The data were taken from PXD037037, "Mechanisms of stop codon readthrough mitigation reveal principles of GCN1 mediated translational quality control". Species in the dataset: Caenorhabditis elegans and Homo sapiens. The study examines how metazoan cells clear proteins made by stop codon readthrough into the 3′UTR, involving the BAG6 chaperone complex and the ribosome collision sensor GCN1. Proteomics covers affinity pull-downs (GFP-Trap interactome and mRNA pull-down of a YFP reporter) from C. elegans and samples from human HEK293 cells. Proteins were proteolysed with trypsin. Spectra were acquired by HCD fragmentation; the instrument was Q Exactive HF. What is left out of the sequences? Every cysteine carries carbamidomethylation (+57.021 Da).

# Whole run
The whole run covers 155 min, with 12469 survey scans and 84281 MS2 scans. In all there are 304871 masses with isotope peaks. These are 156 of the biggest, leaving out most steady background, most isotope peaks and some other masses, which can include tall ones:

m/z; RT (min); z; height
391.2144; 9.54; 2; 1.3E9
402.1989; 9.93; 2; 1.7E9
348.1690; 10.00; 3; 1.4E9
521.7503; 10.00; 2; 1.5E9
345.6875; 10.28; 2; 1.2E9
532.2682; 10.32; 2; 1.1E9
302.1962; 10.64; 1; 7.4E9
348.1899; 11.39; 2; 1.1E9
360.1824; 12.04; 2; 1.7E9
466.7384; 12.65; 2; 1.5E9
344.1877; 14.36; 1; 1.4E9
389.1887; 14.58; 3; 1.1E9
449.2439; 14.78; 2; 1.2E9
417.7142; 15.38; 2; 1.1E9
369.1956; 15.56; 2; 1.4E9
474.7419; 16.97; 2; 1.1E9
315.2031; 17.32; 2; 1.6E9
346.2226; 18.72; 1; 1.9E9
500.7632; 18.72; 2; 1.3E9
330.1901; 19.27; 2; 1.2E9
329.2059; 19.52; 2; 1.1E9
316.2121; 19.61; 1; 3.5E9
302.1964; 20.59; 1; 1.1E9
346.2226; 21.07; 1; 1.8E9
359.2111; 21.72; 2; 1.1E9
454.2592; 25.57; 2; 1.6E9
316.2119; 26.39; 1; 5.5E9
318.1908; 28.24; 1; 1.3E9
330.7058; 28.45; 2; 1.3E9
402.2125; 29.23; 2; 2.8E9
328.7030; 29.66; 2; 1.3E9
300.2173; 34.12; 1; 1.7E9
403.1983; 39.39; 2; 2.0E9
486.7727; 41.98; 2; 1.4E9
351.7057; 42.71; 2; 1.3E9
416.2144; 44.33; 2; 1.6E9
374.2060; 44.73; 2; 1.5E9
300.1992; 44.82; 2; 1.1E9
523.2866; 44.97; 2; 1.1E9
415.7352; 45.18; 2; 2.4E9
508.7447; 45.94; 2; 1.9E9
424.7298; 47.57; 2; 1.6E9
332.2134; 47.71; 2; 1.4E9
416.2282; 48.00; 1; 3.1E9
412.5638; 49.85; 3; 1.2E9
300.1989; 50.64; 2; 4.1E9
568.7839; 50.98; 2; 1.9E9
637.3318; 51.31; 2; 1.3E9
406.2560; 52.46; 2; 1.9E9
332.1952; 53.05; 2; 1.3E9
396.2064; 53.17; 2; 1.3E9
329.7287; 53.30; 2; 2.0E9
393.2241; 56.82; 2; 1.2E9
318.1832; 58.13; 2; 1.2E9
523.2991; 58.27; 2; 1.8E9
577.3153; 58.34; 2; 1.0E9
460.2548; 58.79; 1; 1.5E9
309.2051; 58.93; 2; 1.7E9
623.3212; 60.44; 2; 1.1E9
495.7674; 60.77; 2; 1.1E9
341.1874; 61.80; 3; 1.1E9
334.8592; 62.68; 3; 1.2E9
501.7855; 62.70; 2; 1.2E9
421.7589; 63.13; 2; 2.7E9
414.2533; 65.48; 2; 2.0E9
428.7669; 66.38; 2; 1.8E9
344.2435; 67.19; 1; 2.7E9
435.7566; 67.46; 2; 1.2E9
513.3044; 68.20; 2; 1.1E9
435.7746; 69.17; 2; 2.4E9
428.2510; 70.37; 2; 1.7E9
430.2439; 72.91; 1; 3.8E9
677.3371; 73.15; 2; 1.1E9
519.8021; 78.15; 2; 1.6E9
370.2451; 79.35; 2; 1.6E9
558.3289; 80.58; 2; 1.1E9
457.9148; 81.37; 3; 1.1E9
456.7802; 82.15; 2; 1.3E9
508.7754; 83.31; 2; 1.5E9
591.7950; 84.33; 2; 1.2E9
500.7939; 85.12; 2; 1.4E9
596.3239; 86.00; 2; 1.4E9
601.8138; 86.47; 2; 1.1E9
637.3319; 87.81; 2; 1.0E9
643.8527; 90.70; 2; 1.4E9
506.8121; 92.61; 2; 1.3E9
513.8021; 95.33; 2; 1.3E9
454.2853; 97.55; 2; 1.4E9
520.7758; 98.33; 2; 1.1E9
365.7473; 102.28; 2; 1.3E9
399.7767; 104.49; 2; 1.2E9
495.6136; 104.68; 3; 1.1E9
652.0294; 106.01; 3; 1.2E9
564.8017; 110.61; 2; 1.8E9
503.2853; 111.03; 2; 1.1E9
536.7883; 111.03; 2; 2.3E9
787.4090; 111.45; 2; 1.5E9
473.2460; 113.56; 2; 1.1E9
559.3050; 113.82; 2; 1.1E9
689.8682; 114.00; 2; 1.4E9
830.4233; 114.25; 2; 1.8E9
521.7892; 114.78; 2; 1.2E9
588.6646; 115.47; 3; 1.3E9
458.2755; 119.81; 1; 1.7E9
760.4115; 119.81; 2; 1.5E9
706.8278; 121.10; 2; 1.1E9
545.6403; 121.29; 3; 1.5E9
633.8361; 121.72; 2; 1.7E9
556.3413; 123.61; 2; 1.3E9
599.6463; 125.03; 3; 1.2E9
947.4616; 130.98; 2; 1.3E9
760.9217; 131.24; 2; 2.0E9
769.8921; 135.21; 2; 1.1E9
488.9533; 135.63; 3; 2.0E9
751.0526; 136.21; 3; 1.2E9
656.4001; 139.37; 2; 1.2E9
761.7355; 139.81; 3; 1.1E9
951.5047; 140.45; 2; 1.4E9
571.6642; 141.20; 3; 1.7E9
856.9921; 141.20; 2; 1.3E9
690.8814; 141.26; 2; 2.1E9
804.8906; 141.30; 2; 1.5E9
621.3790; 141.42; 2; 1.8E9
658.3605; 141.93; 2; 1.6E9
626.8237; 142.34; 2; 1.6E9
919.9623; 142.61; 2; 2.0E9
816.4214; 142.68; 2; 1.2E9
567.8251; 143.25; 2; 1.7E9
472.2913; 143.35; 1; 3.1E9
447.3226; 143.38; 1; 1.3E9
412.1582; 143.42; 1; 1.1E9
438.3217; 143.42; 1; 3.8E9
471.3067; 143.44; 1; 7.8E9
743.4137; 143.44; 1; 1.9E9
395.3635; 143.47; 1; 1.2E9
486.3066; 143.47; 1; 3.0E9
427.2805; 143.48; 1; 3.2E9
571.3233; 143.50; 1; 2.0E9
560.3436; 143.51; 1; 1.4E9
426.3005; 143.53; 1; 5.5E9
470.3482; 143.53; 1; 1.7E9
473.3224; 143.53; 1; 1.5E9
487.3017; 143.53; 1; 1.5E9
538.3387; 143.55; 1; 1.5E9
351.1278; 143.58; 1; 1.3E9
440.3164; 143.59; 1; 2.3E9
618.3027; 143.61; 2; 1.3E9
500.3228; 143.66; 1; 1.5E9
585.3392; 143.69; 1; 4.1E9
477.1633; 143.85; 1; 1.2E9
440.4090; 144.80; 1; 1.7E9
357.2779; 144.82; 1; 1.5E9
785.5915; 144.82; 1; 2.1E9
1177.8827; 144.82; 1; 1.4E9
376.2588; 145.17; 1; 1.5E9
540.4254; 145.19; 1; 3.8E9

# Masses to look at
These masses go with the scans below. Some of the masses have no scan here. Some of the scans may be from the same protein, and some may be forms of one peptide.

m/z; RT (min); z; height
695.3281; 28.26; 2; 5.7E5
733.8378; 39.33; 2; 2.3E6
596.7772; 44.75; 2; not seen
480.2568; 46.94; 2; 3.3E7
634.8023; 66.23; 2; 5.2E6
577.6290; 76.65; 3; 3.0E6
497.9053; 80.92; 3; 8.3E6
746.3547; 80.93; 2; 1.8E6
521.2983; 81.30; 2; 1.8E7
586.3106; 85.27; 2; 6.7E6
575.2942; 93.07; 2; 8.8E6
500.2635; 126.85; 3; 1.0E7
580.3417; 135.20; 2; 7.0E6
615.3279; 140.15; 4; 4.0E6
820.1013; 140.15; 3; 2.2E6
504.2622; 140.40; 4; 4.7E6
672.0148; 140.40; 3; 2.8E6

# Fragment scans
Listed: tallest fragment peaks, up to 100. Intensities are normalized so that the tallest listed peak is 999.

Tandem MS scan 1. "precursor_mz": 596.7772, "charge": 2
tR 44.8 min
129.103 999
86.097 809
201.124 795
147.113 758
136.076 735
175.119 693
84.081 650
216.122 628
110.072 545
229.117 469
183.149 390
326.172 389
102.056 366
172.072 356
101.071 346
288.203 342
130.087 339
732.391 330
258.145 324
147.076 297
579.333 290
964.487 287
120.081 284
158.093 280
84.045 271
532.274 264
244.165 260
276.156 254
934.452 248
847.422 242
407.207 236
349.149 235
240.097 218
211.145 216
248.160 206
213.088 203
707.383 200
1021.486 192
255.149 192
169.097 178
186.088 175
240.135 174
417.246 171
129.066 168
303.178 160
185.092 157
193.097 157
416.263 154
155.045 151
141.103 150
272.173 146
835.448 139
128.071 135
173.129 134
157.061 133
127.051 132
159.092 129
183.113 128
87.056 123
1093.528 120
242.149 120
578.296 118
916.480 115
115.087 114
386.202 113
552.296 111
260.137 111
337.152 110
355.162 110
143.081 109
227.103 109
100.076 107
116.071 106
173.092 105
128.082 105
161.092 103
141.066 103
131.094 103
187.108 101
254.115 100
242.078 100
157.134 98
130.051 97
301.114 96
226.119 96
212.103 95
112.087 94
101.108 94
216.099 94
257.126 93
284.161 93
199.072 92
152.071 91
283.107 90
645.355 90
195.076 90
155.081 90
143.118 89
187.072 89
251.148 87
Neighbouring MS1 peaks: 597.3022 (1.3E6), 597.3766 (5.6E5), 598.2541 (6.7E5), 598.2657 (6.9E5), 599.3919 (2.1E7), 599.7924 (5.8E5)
Hits:
- GNSSDSIDEIR: 99%
Identified fragments: 86.097 [Imm-L/I], 175.119 [y1], 102.056 [Imm-E], 172.072 [b2], 288.203 [y2], 732.391 [y6], 158.093 [y1-NH3], 84.045 [Imm-E-H2O], 532.274 [y4], 934.452 [y8], 847.422 [y7], 1021.486 [y9], 417.246 [y3], 155.045 [b2-NH3], 87.056 [Imm-N], 242.078 [b3-NH3], 112.087 [Imm-R-NH3], 645.355 [y5]

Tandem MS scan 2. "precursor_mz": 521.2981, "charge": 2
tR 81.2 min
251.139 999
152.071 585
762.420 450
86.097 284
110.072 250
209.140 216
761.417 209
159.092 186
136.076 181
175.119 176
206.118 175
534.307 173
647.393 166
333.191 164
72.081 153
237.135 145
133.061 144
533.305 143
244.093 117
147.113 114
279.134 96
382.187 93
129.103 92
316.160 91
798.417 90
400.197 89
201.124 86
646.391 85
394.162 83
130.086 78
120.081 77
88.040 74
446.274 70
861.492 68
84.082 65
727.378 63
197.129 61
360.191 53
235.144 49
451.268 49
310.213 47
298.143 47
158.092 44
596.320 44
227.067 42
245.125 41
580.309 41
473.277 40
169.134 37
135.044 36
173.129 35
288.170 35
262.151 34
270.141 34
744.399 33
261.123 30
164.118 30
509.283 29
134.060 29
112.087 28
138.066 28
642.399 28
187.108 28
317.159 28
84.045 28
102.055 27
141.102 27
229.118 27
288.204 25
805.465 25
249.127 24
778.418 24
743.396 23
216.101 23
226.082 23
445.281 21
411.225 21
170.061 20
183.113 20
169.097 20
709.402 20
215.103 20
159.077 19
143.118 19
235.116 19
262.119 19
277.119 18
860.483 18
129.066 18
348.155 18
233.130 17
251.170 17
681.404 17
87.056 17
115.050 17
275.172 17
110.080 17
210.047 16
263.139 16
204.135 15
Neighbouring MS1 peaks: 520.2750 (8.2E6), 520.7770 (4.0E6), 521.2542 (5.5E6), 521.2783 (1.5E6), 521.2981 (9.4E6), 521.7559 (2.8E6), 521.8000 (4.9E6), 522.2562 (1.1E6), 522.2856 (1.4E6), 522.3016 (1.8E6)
Hits:
- HVYPVIWK: 99%
Identified fragments: 86.097 [Imm-L/I], 110.072 [Imm-H], 209.140 [a2], 159.092 [Imm-W], 136.076 [Imm-Y], 333.191 [y2], 72.081 [Imm-V], 237.135 [b2], 147.113 [y1], 382.187 [b3-H2O], 129.103 [y1-H2O], 316.160 [y2-NH3], 400.197 [b3], 130.086 [y1-NH3], 446.274 [y3], 84.082 [Imm-K-NH3], 360.191 [internal VYP], 310.213 [internal PVI], 596.320 [b5], 473.277 [internal YPVI], 642.399 [y5], 805.465 [y6], 249.127 [b4++], 709.402 [b6], 681.404 [a6]

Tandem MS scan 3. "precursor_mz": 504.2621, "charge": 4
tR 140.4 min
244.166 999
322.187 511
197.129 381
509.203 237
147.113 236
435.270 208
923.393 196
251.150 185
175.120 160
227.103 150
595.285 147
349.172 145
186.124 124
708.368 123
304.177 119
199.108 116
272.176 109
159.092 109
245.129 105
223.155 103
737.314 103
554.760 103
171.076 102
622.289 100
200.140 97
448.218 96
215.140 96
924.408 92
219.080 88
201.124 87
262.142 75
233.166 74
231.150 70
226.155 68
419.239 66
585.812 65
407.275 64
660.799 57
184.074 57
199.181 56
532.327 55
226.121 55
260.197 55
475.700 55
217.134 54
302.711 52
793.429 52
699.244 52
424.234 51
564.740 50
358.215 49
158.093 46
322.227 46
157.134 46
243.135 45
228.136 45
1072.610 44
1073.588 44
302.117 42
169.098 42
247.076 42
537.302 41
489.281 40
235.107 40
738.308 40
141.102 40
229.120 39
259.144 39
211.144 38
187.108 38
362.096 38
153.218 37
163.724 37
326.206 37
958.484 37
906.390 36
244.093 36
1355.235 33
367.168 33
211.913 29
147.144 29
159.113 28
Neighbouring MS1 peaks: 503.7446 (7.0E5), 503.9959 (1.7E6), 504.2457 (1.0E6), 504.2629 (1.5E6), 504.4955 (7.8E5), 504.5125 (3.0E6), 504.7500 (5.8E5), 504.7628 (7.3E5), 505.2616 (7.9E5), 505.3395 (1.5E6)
Hits:
- AIHIPFNLGKWDICSDK: 99%
Identified fragments: 322.187 [b3], 509.203 [y4], 147.113 [y1], 435.270 [b4], 923.393 [y7], 349.172 [y3], 304.177 [b3-H2O], 159.092 [Imm-W], 737.314 [y6], 554.760 [y9++], 622.289 [y5], 262.142 [y2], 407.275 [a4], 532.327 [b5], 793.429 [b7], 358.215 [internal IPF], 157.134 [a2]

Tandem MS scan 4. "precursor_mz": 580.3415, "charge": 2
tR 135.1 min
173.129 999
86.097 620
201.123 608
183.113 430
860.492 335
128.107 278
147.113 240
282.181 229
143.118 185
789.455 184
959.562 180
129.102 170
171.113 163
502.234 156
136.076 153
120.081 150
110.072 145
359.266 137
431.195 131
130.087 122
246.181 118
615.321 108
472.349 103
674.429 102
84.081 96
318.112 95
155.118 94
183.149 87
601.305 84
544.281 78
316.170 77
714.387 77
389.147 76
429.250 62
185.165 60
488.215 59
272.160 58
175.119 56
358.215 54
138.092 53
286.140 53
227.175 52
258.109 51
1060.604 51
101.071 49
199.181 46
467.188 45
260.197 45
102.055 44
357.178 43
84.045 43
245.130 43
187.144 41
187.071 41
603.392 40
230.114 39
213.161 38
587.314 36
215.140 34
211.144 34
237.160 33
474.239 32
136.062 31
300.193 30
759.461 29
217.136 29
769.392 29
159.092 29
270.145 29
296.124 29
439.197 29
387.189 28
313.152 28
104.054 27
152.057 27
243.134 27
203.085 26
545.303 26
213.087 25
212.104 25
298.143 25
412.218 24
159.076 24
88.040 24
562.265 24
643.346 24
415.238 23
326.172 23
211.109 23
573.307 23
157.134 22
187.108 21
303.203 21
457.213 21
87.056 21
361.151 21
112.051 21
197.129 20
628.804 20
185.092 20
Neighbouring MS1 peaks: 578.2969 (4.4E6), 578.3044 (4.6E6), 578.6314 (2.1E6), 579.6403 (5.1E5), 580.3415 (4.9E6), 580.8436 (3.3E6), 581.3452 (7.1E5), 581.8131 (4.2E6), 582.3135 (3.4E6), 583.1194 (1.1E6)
Hits:
- VTVADAMLLVK: 99%
Identified fragments: 173.129 [a2], 86.097 [Imm-L/I], 201.123 [b2], 183.113 [b2-H2O], 860.492 [y8], 147.113 [y1], 282.181 [b3-H2O], 143.118 [internal VA-CO], 789.455 [y7], 959.562 [y9], 129.102 [y1-H2O], 171.113 [internal VA], 359.266 [y3], 431.195 [internal DAML], 130.087 [y1-NH3], 246.181 [y2], 472.349 [y4], 674.429 [y6], 84.081 [Imm-K-NH3], 318.112 [internal DAM], 316.170 [internal AML], 389.147 [internal ADAM], 185.165 [internal LV-CO], 272.160 [internal TVA], 358.215 [internal MLL], 286.140 [internal VAD], 227.175 [internal LL], 258.109 [internal ADA], 1060.604 [y10], 199.181 [internal LL-CO], 357.178 [internal VADA], 245.130 [internal ML], 187.071 [internal AD], 603.392 [y5], 213.161 [internal LV], 300.193 [b3], 217.136 [internal ML-CO], 387.189 [internal TVAD], 104.054 [Imm-M], 203.085 [internal AM], 159.076 [internal AD-CO], 88.040 [Imm-D]

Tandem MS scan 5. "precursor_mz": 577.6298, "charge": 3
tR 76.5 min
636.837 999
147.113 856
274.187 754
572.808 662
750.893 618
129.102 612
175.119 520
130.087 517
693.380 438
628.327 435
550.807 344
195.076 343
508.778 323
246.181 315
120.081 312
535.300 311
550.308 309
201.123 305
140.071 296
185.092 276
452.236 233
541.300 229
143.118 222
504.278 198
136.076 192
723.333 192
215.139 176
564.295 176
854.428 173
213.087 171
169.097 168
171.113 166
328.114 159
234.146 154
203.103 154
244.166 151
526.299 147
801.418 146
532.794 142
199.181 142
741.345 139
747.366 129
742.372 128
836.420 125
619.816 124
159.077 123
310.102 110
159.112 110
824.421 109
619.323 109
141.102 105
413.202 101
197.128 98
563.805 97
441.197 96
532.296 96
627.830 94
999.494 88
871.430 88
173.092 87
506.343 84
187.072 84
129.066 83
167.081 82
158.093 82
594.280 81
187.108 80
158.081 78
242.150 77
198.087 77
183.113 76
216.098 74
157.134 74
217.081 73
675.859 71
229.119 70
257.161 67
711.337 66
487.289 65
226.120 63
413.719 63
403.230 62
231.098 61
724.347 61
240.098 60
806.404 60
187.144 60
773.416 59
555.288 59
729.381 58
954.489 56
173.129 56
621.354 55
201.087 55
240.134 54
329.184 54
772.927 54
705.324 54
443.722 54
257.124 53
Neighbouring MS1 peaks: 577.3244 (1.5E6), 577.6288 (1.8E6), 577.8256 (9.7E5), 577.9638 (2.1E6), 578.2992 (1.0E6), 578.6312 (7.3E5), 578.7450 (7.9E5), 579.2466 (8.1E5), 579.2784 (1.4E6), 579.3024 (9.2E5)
Hits:
- ETDLQQLRNETEVR: 99%
Identified fragments: 636.837 [y10++], 274.187 [y2], 572.808 [y9++], 750.893 [y12++], 175.119 [y1], 693.380 [y11++], 628.327 [y10-NH3++], 508.778 [y8++], 452.236 [y7++], 504.278 [y4], 564.295 [y9-NH3++], 213.087 [b2-H2O], 328.114 [b3-H2O], 203.103 [a2], 801.418 [y13++], 747.366 [y6], 563.805 [y9-H2O++], 441.197 [b4-H2O], 627.830 [y10-H2O++], 158.093 [y1-NH3], 257.161 [y2-NH3], 403.230 [y3], 231.098 [b2], 443.722 [y7-NH3++]

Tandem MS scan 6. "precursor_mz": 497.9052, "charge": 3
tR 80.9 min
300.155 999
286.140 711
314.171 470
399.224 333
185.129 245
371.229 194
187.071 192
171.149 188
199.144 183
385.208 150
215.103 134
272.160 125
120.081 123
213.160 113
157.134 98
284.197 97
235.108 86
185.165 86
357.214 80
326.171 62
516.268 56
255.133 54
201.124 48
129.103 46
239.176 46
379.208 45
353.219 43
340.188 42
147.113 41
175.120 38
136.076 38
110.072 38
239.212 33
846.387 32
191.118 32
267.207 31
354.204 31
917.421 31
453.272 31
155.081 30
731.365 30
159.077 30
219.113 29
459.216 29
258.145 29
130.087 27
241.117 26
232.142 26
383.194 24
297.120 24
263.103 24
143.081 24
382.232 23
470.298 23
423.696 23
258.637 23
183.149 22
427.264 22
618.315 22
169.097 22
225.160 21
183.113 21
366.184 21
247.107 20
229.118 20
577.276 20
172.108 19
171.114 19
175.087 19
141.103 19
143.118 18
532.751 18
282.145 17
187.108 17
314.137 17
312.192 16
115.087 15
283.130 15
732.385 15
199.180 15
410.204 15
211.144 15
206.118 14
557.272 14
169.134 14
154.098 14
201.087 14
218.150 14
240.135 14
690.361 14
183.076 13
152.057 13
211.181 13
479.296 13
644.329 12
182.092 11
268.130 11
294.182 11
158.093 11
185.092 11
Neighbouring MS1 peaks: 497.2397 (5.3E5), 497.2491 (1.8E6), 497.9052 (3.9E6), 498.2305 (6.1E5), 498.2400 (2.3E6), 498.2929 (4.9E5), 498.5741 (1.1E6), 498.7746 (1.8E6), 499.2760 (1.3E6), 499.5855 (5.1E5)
Hits:
- QADIFADSQHFGR: 90%
Identified fragments: 120.081 [Imm-F], 516.268 [y4], 379.208 [y3], 175.120 [y1], 110.072 [Imm-H], 846.387 [y7], 917.421 [y8], 731.365 [y6], 459.216 [y8++], 232.142 [y2], 297.120 [b3-H2O], 423.696 [y7++], 258.637 [y4++], 366.184 [y6++], 172.108 [a2], 532.751 [y9++], 410.204 [b4-H2O], 557.272 [b5-H2O], 183.076 [b2-NH3], 644.329 [y5], 182.092 [b2-H2O], 158.093 [y1-NH3]

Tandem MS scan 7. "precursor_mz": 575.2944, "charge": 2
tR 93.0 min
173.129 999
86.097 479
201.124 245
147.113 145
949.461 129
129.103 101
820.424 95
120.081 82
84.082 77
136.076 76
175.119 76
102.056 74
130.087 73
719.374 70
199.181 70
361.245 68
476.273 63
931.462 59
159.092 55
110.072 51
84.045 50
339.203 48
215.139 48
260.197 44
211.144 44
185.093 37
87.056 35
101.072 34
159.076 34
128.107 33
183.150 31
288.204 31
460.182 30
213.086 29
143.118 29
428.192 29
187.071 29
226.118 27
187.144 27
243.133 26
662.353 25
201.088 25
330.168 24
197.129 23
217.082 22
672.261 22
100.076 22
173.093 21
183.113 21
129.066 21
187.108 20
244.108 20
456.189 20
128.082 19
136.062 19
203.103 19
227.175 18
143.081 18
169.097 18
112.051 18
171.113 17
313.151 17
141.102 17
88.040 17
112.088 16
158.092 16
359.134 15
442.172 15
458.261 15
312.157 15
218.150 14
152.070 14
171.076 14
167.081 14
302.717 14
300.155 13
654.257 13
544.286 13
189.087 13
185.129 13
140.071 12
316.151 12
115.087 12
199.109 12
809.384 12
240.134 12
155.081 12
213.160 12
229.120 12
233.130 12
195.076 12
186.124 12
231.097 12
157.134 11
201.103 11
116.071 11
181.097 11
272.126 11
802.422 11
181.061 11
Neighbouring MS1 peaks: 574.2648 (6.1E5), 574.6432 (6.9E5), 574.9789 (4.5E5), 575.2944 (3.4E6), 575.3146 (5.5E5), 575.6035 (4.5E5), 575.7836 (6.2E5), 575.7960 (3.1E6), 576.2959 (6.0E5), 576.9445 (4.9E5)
Hits:
- SIETGWDTLK: 99%
Identified fragments: 173.129 [a2], 86.097 [Imm-L/I], 201.124 [b2], 147.113 [y1], 949.461 [y8], 129.103 [y1-H2O], 820.424 [y7], 84.082 [Imm-K-NH3], 102.056 [Imm-E], 130.087 [y1-NH3], 719.374 [y6], 361.245 [y3], 476.273 [y4], 931.462 [y8-H2O], 159.092 [Imm-W], 84.045 [Imm-E-H2O], 215.139 [internal TL], 260.197 [y2], 159.076 [internal TG], 460.182 [internal TGWD], 213.086 [internal ET-H2O], 187.144 [internal TL-CO], 243.133 [internal IE], 662.353 [y5], 330.168 [b3], 197.129 [internal TL-H2O], 217.082 [internal DT], 183.113 [b2-H2O], 244.108 [internal GW], 203.103 [internal ET-CO], 88.040 [Imm-D], 359.134 [internal GWD], 458.261 [y4-H2O], 312.157 [b3-H2O], 189.087 [internal DT-CO], 231.097 [internal ET]

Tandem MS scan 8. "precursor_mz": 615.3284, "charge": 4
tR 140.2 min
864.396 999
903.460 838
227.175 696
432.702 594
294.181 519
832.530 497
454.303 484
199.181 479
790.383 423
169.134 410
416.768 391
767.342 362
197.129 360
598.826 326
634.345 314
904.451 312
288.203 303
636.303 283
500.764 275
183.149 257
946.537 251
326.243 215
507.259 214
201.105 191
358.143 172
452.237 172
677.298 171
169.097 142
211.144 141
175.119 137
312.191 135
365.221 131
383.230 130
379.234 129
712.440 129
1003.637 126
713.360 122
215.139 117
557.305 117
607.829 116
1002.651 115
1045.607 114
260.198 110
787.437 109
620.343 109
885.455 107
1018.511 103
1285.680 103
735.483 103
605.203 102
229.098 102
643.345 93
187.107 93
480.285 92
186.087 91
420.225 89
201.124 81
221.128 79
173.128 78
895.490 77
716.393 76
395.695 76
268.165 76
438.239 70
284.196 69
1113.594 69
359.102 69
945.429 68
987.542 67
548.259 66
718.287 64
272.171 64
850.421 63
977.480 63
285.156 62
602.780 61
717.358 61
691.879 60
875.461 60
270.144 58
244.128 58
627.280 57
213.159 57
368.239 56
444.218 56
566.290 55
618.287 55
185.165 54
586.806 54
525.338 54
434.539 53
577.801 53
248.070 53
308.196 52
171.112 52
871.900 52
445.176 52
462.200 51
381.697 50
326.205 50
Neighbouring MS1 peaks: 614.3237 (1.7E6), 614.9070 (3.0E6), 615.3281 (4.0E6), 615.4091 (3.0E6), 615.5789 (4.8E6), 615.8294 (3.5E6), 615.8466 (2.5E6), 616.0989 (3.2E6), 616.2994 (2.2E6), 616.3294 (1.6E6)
Hits:
- SVSHHELIPITAPVIPMESCIK: 99%
Identified fragments: 864.396 [y7], 903.460 [b8], 432.702 [y7++], 294.181 [internal PIT-H2O], 790.383 [b7], 767.342 [y6], 598.826 [b11-H2O++], 634.345 [b12-H2O++], 636.303 [y5], 500.764 [b9++], 507.259 [y4], 358.143 [internal PME], 452.237 [b8++], 677.298 [b6], 169.097 [b2-H2O], 312.191 [internal PIT], 383.230 [internal PITA], 557.305 [b10++], 607.829 [b11++], 260.198 [y2], 885.455 [b8-H2O], 1285.680 [b12], 605.203 [internal PMESC], 643.345 [b12++], 187.107 [b2], 420.225 [y3], 395.695 [b7++], 268.165 [internal APV], 1113.594 [b10], 548.259 [b5], 718.287 [internal PMESCI], 977.480 [y8], 691.879 [b13++], 270.144 [internal TAP], 618.287 [y5-H2O], 445.176 [internal PMES]

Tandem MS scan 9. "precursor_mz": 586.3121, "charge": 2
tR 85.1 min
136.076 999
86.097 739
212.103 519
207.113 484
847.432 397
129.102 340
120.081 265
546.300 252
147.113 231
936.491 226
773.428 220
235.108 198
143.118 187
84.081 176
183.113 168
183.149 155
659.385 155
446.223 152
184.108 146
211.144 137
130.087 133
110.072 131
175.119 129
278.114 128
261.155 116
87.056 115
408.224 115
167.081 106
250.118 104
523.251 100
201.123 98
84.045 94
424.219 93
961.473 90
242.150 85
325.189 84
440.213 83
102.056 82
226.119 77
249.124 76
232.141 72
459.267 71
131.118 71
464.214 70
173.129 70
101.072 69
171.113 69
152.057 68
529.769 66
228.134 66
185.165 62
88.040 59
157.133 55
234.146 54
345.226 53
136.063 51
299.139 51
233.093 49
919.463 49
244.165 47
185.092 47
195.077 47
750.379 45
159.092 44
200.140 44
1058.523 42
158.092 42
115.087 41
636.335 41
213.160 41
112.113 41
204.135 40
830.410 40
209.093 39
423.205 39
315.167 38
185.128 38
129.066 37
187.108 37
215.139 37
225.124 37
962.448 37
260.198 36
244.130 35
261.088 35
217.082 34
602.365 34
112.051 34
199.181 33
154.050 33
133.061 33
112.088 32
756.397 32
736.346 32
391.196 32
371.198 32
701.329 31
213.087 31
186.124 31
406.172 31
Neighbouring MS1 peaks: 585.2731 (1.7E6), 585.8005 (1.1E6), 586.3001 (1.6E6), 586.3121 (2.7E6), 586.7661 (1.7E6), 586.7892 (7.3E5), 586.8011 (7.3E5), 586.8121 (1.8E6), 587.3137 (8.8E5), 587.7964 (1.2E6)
Hits:
- IPNPNIDFNK: 99%
Identified fragments: 86.097 [Imm-L/I], 847.432 [y7], 129.102 [y1-H2O], 120.081 [Imm-F], 147.113 [y1], 84.081 [Imm-K-NH3], 183.149 [a2], 211.144 [b2], 130.087 [y1-NH3], 261.155 [y2], 87.056 [Imm-N], 408.224 [y3], 523.251 [y4], 424.219 [y7++], 961.473 [y8], 325.189 [b3], 440.213 [internal PNID], 529.769 [y9++], 88.040 [Imm-D], 750.379 [y6], 1058.523 [y9], 636.335 [y5], 830.410 [y7-NH3], 244.130 [y2-NH3], 391.196 [y3-NH3], 701.329 [internal PNIDFN]

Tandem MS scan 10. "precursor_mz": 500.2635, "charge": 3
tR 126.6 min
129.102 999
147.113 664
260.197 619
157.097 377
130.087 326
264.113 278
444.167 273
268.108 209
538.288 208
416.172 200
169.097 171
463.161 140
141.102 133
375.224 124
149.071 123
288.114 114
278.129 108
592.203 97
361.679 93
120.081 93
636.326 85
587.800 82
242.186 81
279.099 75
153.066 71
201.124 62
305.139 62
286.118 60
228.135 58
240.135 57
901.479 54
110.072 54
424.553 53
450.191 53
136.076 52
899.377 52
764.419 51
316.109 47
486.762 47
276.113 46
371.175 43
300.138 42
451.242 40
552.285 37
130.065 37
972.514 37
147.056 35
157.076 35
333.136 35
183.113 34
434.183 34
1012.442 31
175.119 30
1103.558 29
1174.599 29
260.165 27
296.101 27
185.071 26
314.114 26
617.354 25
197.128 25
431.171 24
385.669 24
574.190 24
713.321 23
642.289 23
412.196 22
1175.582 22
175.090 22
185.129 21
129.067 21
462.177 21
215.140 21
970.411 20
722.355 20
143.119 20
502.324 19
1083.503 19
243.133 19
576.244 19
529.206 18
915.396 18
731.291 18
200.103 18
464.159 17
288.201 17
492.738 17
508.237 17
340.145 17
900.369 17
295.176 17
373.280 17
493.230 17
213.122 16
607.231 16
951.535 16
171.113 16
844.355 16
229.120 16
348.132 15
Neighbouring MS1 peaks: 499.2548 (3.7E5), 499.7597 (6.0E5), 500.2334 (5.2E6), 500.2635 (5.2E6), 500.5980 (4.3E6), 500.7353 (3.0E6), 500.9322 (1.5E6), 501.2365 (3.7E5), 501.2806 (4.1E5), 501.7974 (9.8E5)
Hits:
- GVAPAMAHFDELLK: 99%
Identified fragments: 129.102 [a2], 147.113 [y1], 260.197 [y2], 157.097 [b2], 130.087 [y1-NH3], 169.097 [internal AP], 141.102 [internal AP-CO], 120.081 [Imm-F], 636.326 [y11++], 587.800 [y10++], 242.186 [y2-H2O], 228.135 [b3], 240.135 [internal APA], 901.479 [y7], 110.072 [Imm-H], 424.553 [y11+++], 764.419 [y6], 486.762 [y8++], 371.175 [internal APAM], 300.138 [internal PAM], 451.242 [y7++], 552.285 [y9++], 972.514 [y8], 1103.558 [y9], 1174.599 [y10], 617.354 [y5], 215.140 [internal EL-CO], 143.119 [internal VA-CO], 502.324 [y4], 243.133 [internal EL], 529.206 [internal HFDE], 508.237 [internal PAMAH], 340.145 [internal MAH], 373.280 [y3], 171.113 [internal VA]

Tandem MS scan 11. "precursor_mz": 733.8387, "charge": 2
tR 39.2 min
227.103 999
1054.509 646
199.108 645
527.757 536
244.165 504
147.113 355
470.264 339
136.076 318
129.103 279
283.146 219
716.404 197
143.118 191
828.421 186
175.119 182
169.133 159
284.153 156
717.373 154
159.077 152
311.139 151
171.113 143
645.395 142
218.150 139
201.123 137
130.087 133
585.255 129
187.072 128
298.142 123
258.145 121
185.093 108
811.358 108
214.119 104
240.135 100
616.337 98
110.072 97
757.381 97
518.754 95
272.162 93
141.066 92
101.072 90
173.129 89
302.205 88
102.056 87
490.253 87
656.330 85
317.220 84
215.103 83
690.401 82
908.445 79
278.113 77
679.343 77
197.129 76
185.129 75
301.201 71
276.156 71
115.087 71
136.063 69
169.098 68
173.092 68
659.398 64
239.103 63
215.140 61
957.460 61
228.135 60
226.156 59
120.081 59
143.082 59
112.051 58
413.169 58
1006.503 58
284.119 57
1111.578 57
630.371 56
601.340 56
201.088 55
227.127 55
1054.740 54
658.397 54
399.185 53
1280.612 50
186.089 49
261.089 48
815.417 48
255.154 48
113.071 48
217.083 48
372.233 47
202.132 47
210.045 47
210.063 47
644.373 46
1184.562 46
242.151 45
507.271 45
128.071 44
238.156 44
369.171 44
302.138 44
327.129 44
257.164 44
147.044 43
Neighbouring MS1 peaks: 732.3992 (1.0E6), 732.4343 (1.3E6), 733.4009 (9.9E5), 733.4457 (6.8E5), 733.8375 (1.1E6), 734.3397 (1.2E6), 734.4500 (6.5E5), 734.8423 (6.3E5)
Hits:
- GEPEPEATGEPEPK: 99%
Identified fragments: 1054.509 [y10], 527.757 [y10++], 244.165 [y2], 147.113 [y1], 470.264 [y4], 129.103 [y1-H2O], 828.421 [y8], 159.077 [a2], 130.087 [y1-NH3], 585.255 [internal PEATGE], 187.072 [b2], 298.142 [internal PEA], 811.358 [b8], 757.381 [y7], 518.754 [y10-H2O++], 102.056 [Imm-E], 656.330 [y6], 957.460 [y9], 226.156 [y2-H2O], 413.169 [b4], 284.119 [b3], 1280.612 [y12], 302.138 [internal EAT]

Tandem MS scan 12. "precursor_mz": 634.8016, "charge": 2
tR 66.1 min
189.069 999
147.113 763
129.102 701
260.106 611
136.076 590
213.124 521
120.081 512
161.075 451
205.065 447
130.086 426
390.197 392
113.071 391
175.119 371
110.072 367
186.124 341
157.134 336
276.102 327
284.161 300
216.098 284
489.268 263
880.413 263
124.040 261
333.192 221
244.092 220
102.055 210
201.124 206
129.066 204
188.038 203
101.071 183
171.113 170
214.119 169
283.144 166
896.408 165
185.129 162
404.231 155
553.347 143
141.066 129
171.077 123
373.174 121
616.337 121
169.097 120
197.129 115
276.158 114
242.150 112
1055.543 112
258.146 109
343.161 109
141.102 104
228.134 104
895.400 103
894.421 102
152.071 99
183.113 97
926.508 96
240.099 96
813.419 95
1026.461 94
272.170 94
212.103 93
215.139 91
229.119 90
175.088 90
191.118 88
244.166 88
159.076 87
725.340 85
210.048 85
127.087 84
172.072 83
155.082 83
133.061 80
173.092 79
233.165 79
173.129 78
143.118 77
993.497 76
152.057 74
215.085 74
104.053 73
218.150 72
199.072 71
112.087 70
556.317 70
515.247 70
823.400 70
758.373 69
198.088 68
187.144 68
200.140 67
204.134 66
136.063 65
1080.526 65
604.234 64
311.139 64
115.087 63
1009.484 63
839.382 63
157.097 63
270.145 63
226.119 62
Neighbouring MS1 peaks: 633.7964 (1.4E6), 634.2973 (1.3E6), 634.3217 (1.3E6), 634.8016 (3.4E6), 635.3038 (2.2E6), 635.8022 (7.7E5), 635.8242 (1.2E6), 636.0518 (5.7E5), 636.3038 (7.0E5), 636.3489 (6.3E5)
Hits:
- GM(+15.99)ALGNGYVNEK: 99%
Identified fragments: 147.113 [y1], 129.102 [y1-H2O], 136.076 [Imm-Y], 205.065 [b2], 130.086 [y1-NH3], 390.197 [y3], 276.102 [b3], 489.268 [y4], 880.413 [y8], 102.055 [Imm-E], 141.066 [b2-CH4SO], 373.174 [y3-NH3], 276.158 [y2], 242.150 [internal ALG], 258.146 [y2-H2O], 343.161 [internal VNE], 212.103 [b3-CH4SO], 993.497 [y9], 104.053 [Imm-M], 823.400 [y7]

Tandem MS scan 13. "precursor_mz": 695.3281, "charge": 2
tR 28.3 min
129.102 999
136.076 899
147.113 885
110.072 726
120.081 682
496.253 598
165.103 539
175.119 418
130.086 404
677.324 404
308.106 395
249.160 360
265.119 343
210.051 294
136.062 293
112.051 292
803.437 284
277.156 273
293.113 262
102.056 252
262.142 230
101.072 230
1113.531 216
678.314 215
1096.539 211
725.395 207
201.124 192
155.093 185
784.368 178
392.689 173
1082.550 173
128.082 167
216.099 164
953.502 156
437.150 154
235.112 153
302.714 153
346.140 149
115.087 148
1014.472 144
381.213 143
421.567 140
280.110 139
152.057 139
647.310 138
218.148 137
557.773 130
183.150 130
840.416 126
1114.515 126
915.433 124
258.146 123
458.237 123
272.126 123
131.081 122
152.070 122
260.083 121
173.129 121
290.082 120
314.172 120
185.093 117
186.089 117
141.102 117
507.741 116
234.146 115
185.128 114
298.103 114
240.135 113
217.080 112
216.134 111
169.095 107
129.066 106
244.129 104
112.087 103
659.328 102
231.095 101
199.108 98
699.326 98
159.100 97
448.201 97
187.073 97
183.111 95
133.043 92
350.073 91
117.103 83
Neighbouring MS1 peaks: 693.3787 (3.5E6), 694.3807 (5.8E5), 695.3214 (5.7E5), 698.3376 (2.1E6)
Hits:
- FCELDTKPHDK: 99%
Identified fragments: 129.102 [y1-H2O], 147.113 [y1], 110.072 [Imm-H], 120.081 [Imm-F], 496.253 [y4], 130.086 [y1-NH3], 308.106 [b2], 102.056 [Imm-E], 262.142 [y2], 725.395 [y6], 1082.550 [y9], 953.502 [y8], 437.150 [b3], 280.110 [a2], 840.416 [y7], 244.129 [y2-H2O], 133.043 [Imm-C(cam)]

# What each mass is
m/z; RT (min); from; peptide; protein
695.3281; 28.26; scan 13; FCELDTKPHDK; ost-1
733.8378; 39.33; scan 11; GEPEPEATGEPEPK; CCHC-type domain-containing protein (P91223)
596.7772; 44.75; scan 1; GNSSDSIDEIR; eat-3
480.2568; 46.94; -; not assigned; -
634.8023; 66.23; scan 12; GM(+15.99)ALGNGYVNEK; ctsa-1.1
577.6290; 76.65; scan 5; ETDLQQLRNETEVR; eat-3
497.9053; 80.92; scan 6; QADIFADSQHFGR; mccc-2
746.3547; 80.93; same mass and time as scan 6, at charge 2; QADIFADSQHFGR; mccc-2
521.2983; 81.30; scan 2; HVYPVIWK; ost-1
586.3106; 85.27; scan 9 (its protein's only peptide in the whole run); IPNPNIDFNK; itx-1 (rests on one peptide)
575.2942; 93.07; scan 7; SIETGWDTLK; eat-3
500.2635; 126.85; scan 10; GVAPAMAHFDELLK; ctsa-1.1
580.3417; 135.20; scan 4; VTVADAMLLVK; CCHC-type domain-containing protein (P91223)
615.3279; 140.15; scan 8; SVSHHELIPITAPVIPMESCIK; ost-1
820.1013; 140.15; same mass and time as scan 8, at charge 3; SVSHHELIPITAPVIPMESCIK; ost-1
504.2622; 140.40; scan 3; AIHIPFNLGKWDICSDK; ctsa-1.1
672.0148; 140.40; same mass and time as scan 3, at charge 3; AIHIPFNLGKWDICSDK; ctsa-1.1

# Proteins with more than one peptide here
- Scans 1, 5 and 7: 3 peptides of Dynamin-like GTPase OPA1, mitochondrial (eat-3, Q18965). These scans cover residues 352-365, 505-515 and 668-677 of its 964 residues.
- Scans 2, 8 and 13: 3 peptides of SPARC (ost-1, P34714). These scans cover residues 190-230 of its 264 residues.
- Scans 3, 10 and 12: 3 peptides of Serine carboxypeptidase ctsa-1.1 (ctsa-1.1, P52717). These scans cover residues 188-199, 286-299 and 344-360 of its 469 residues.
- Scans 4 and 11: 2 peptides of CCHC-type domain-containing protein (CELE_F07E5.5, P91223). These scans cover residues 80-93 and 199-209 of its 384 residues.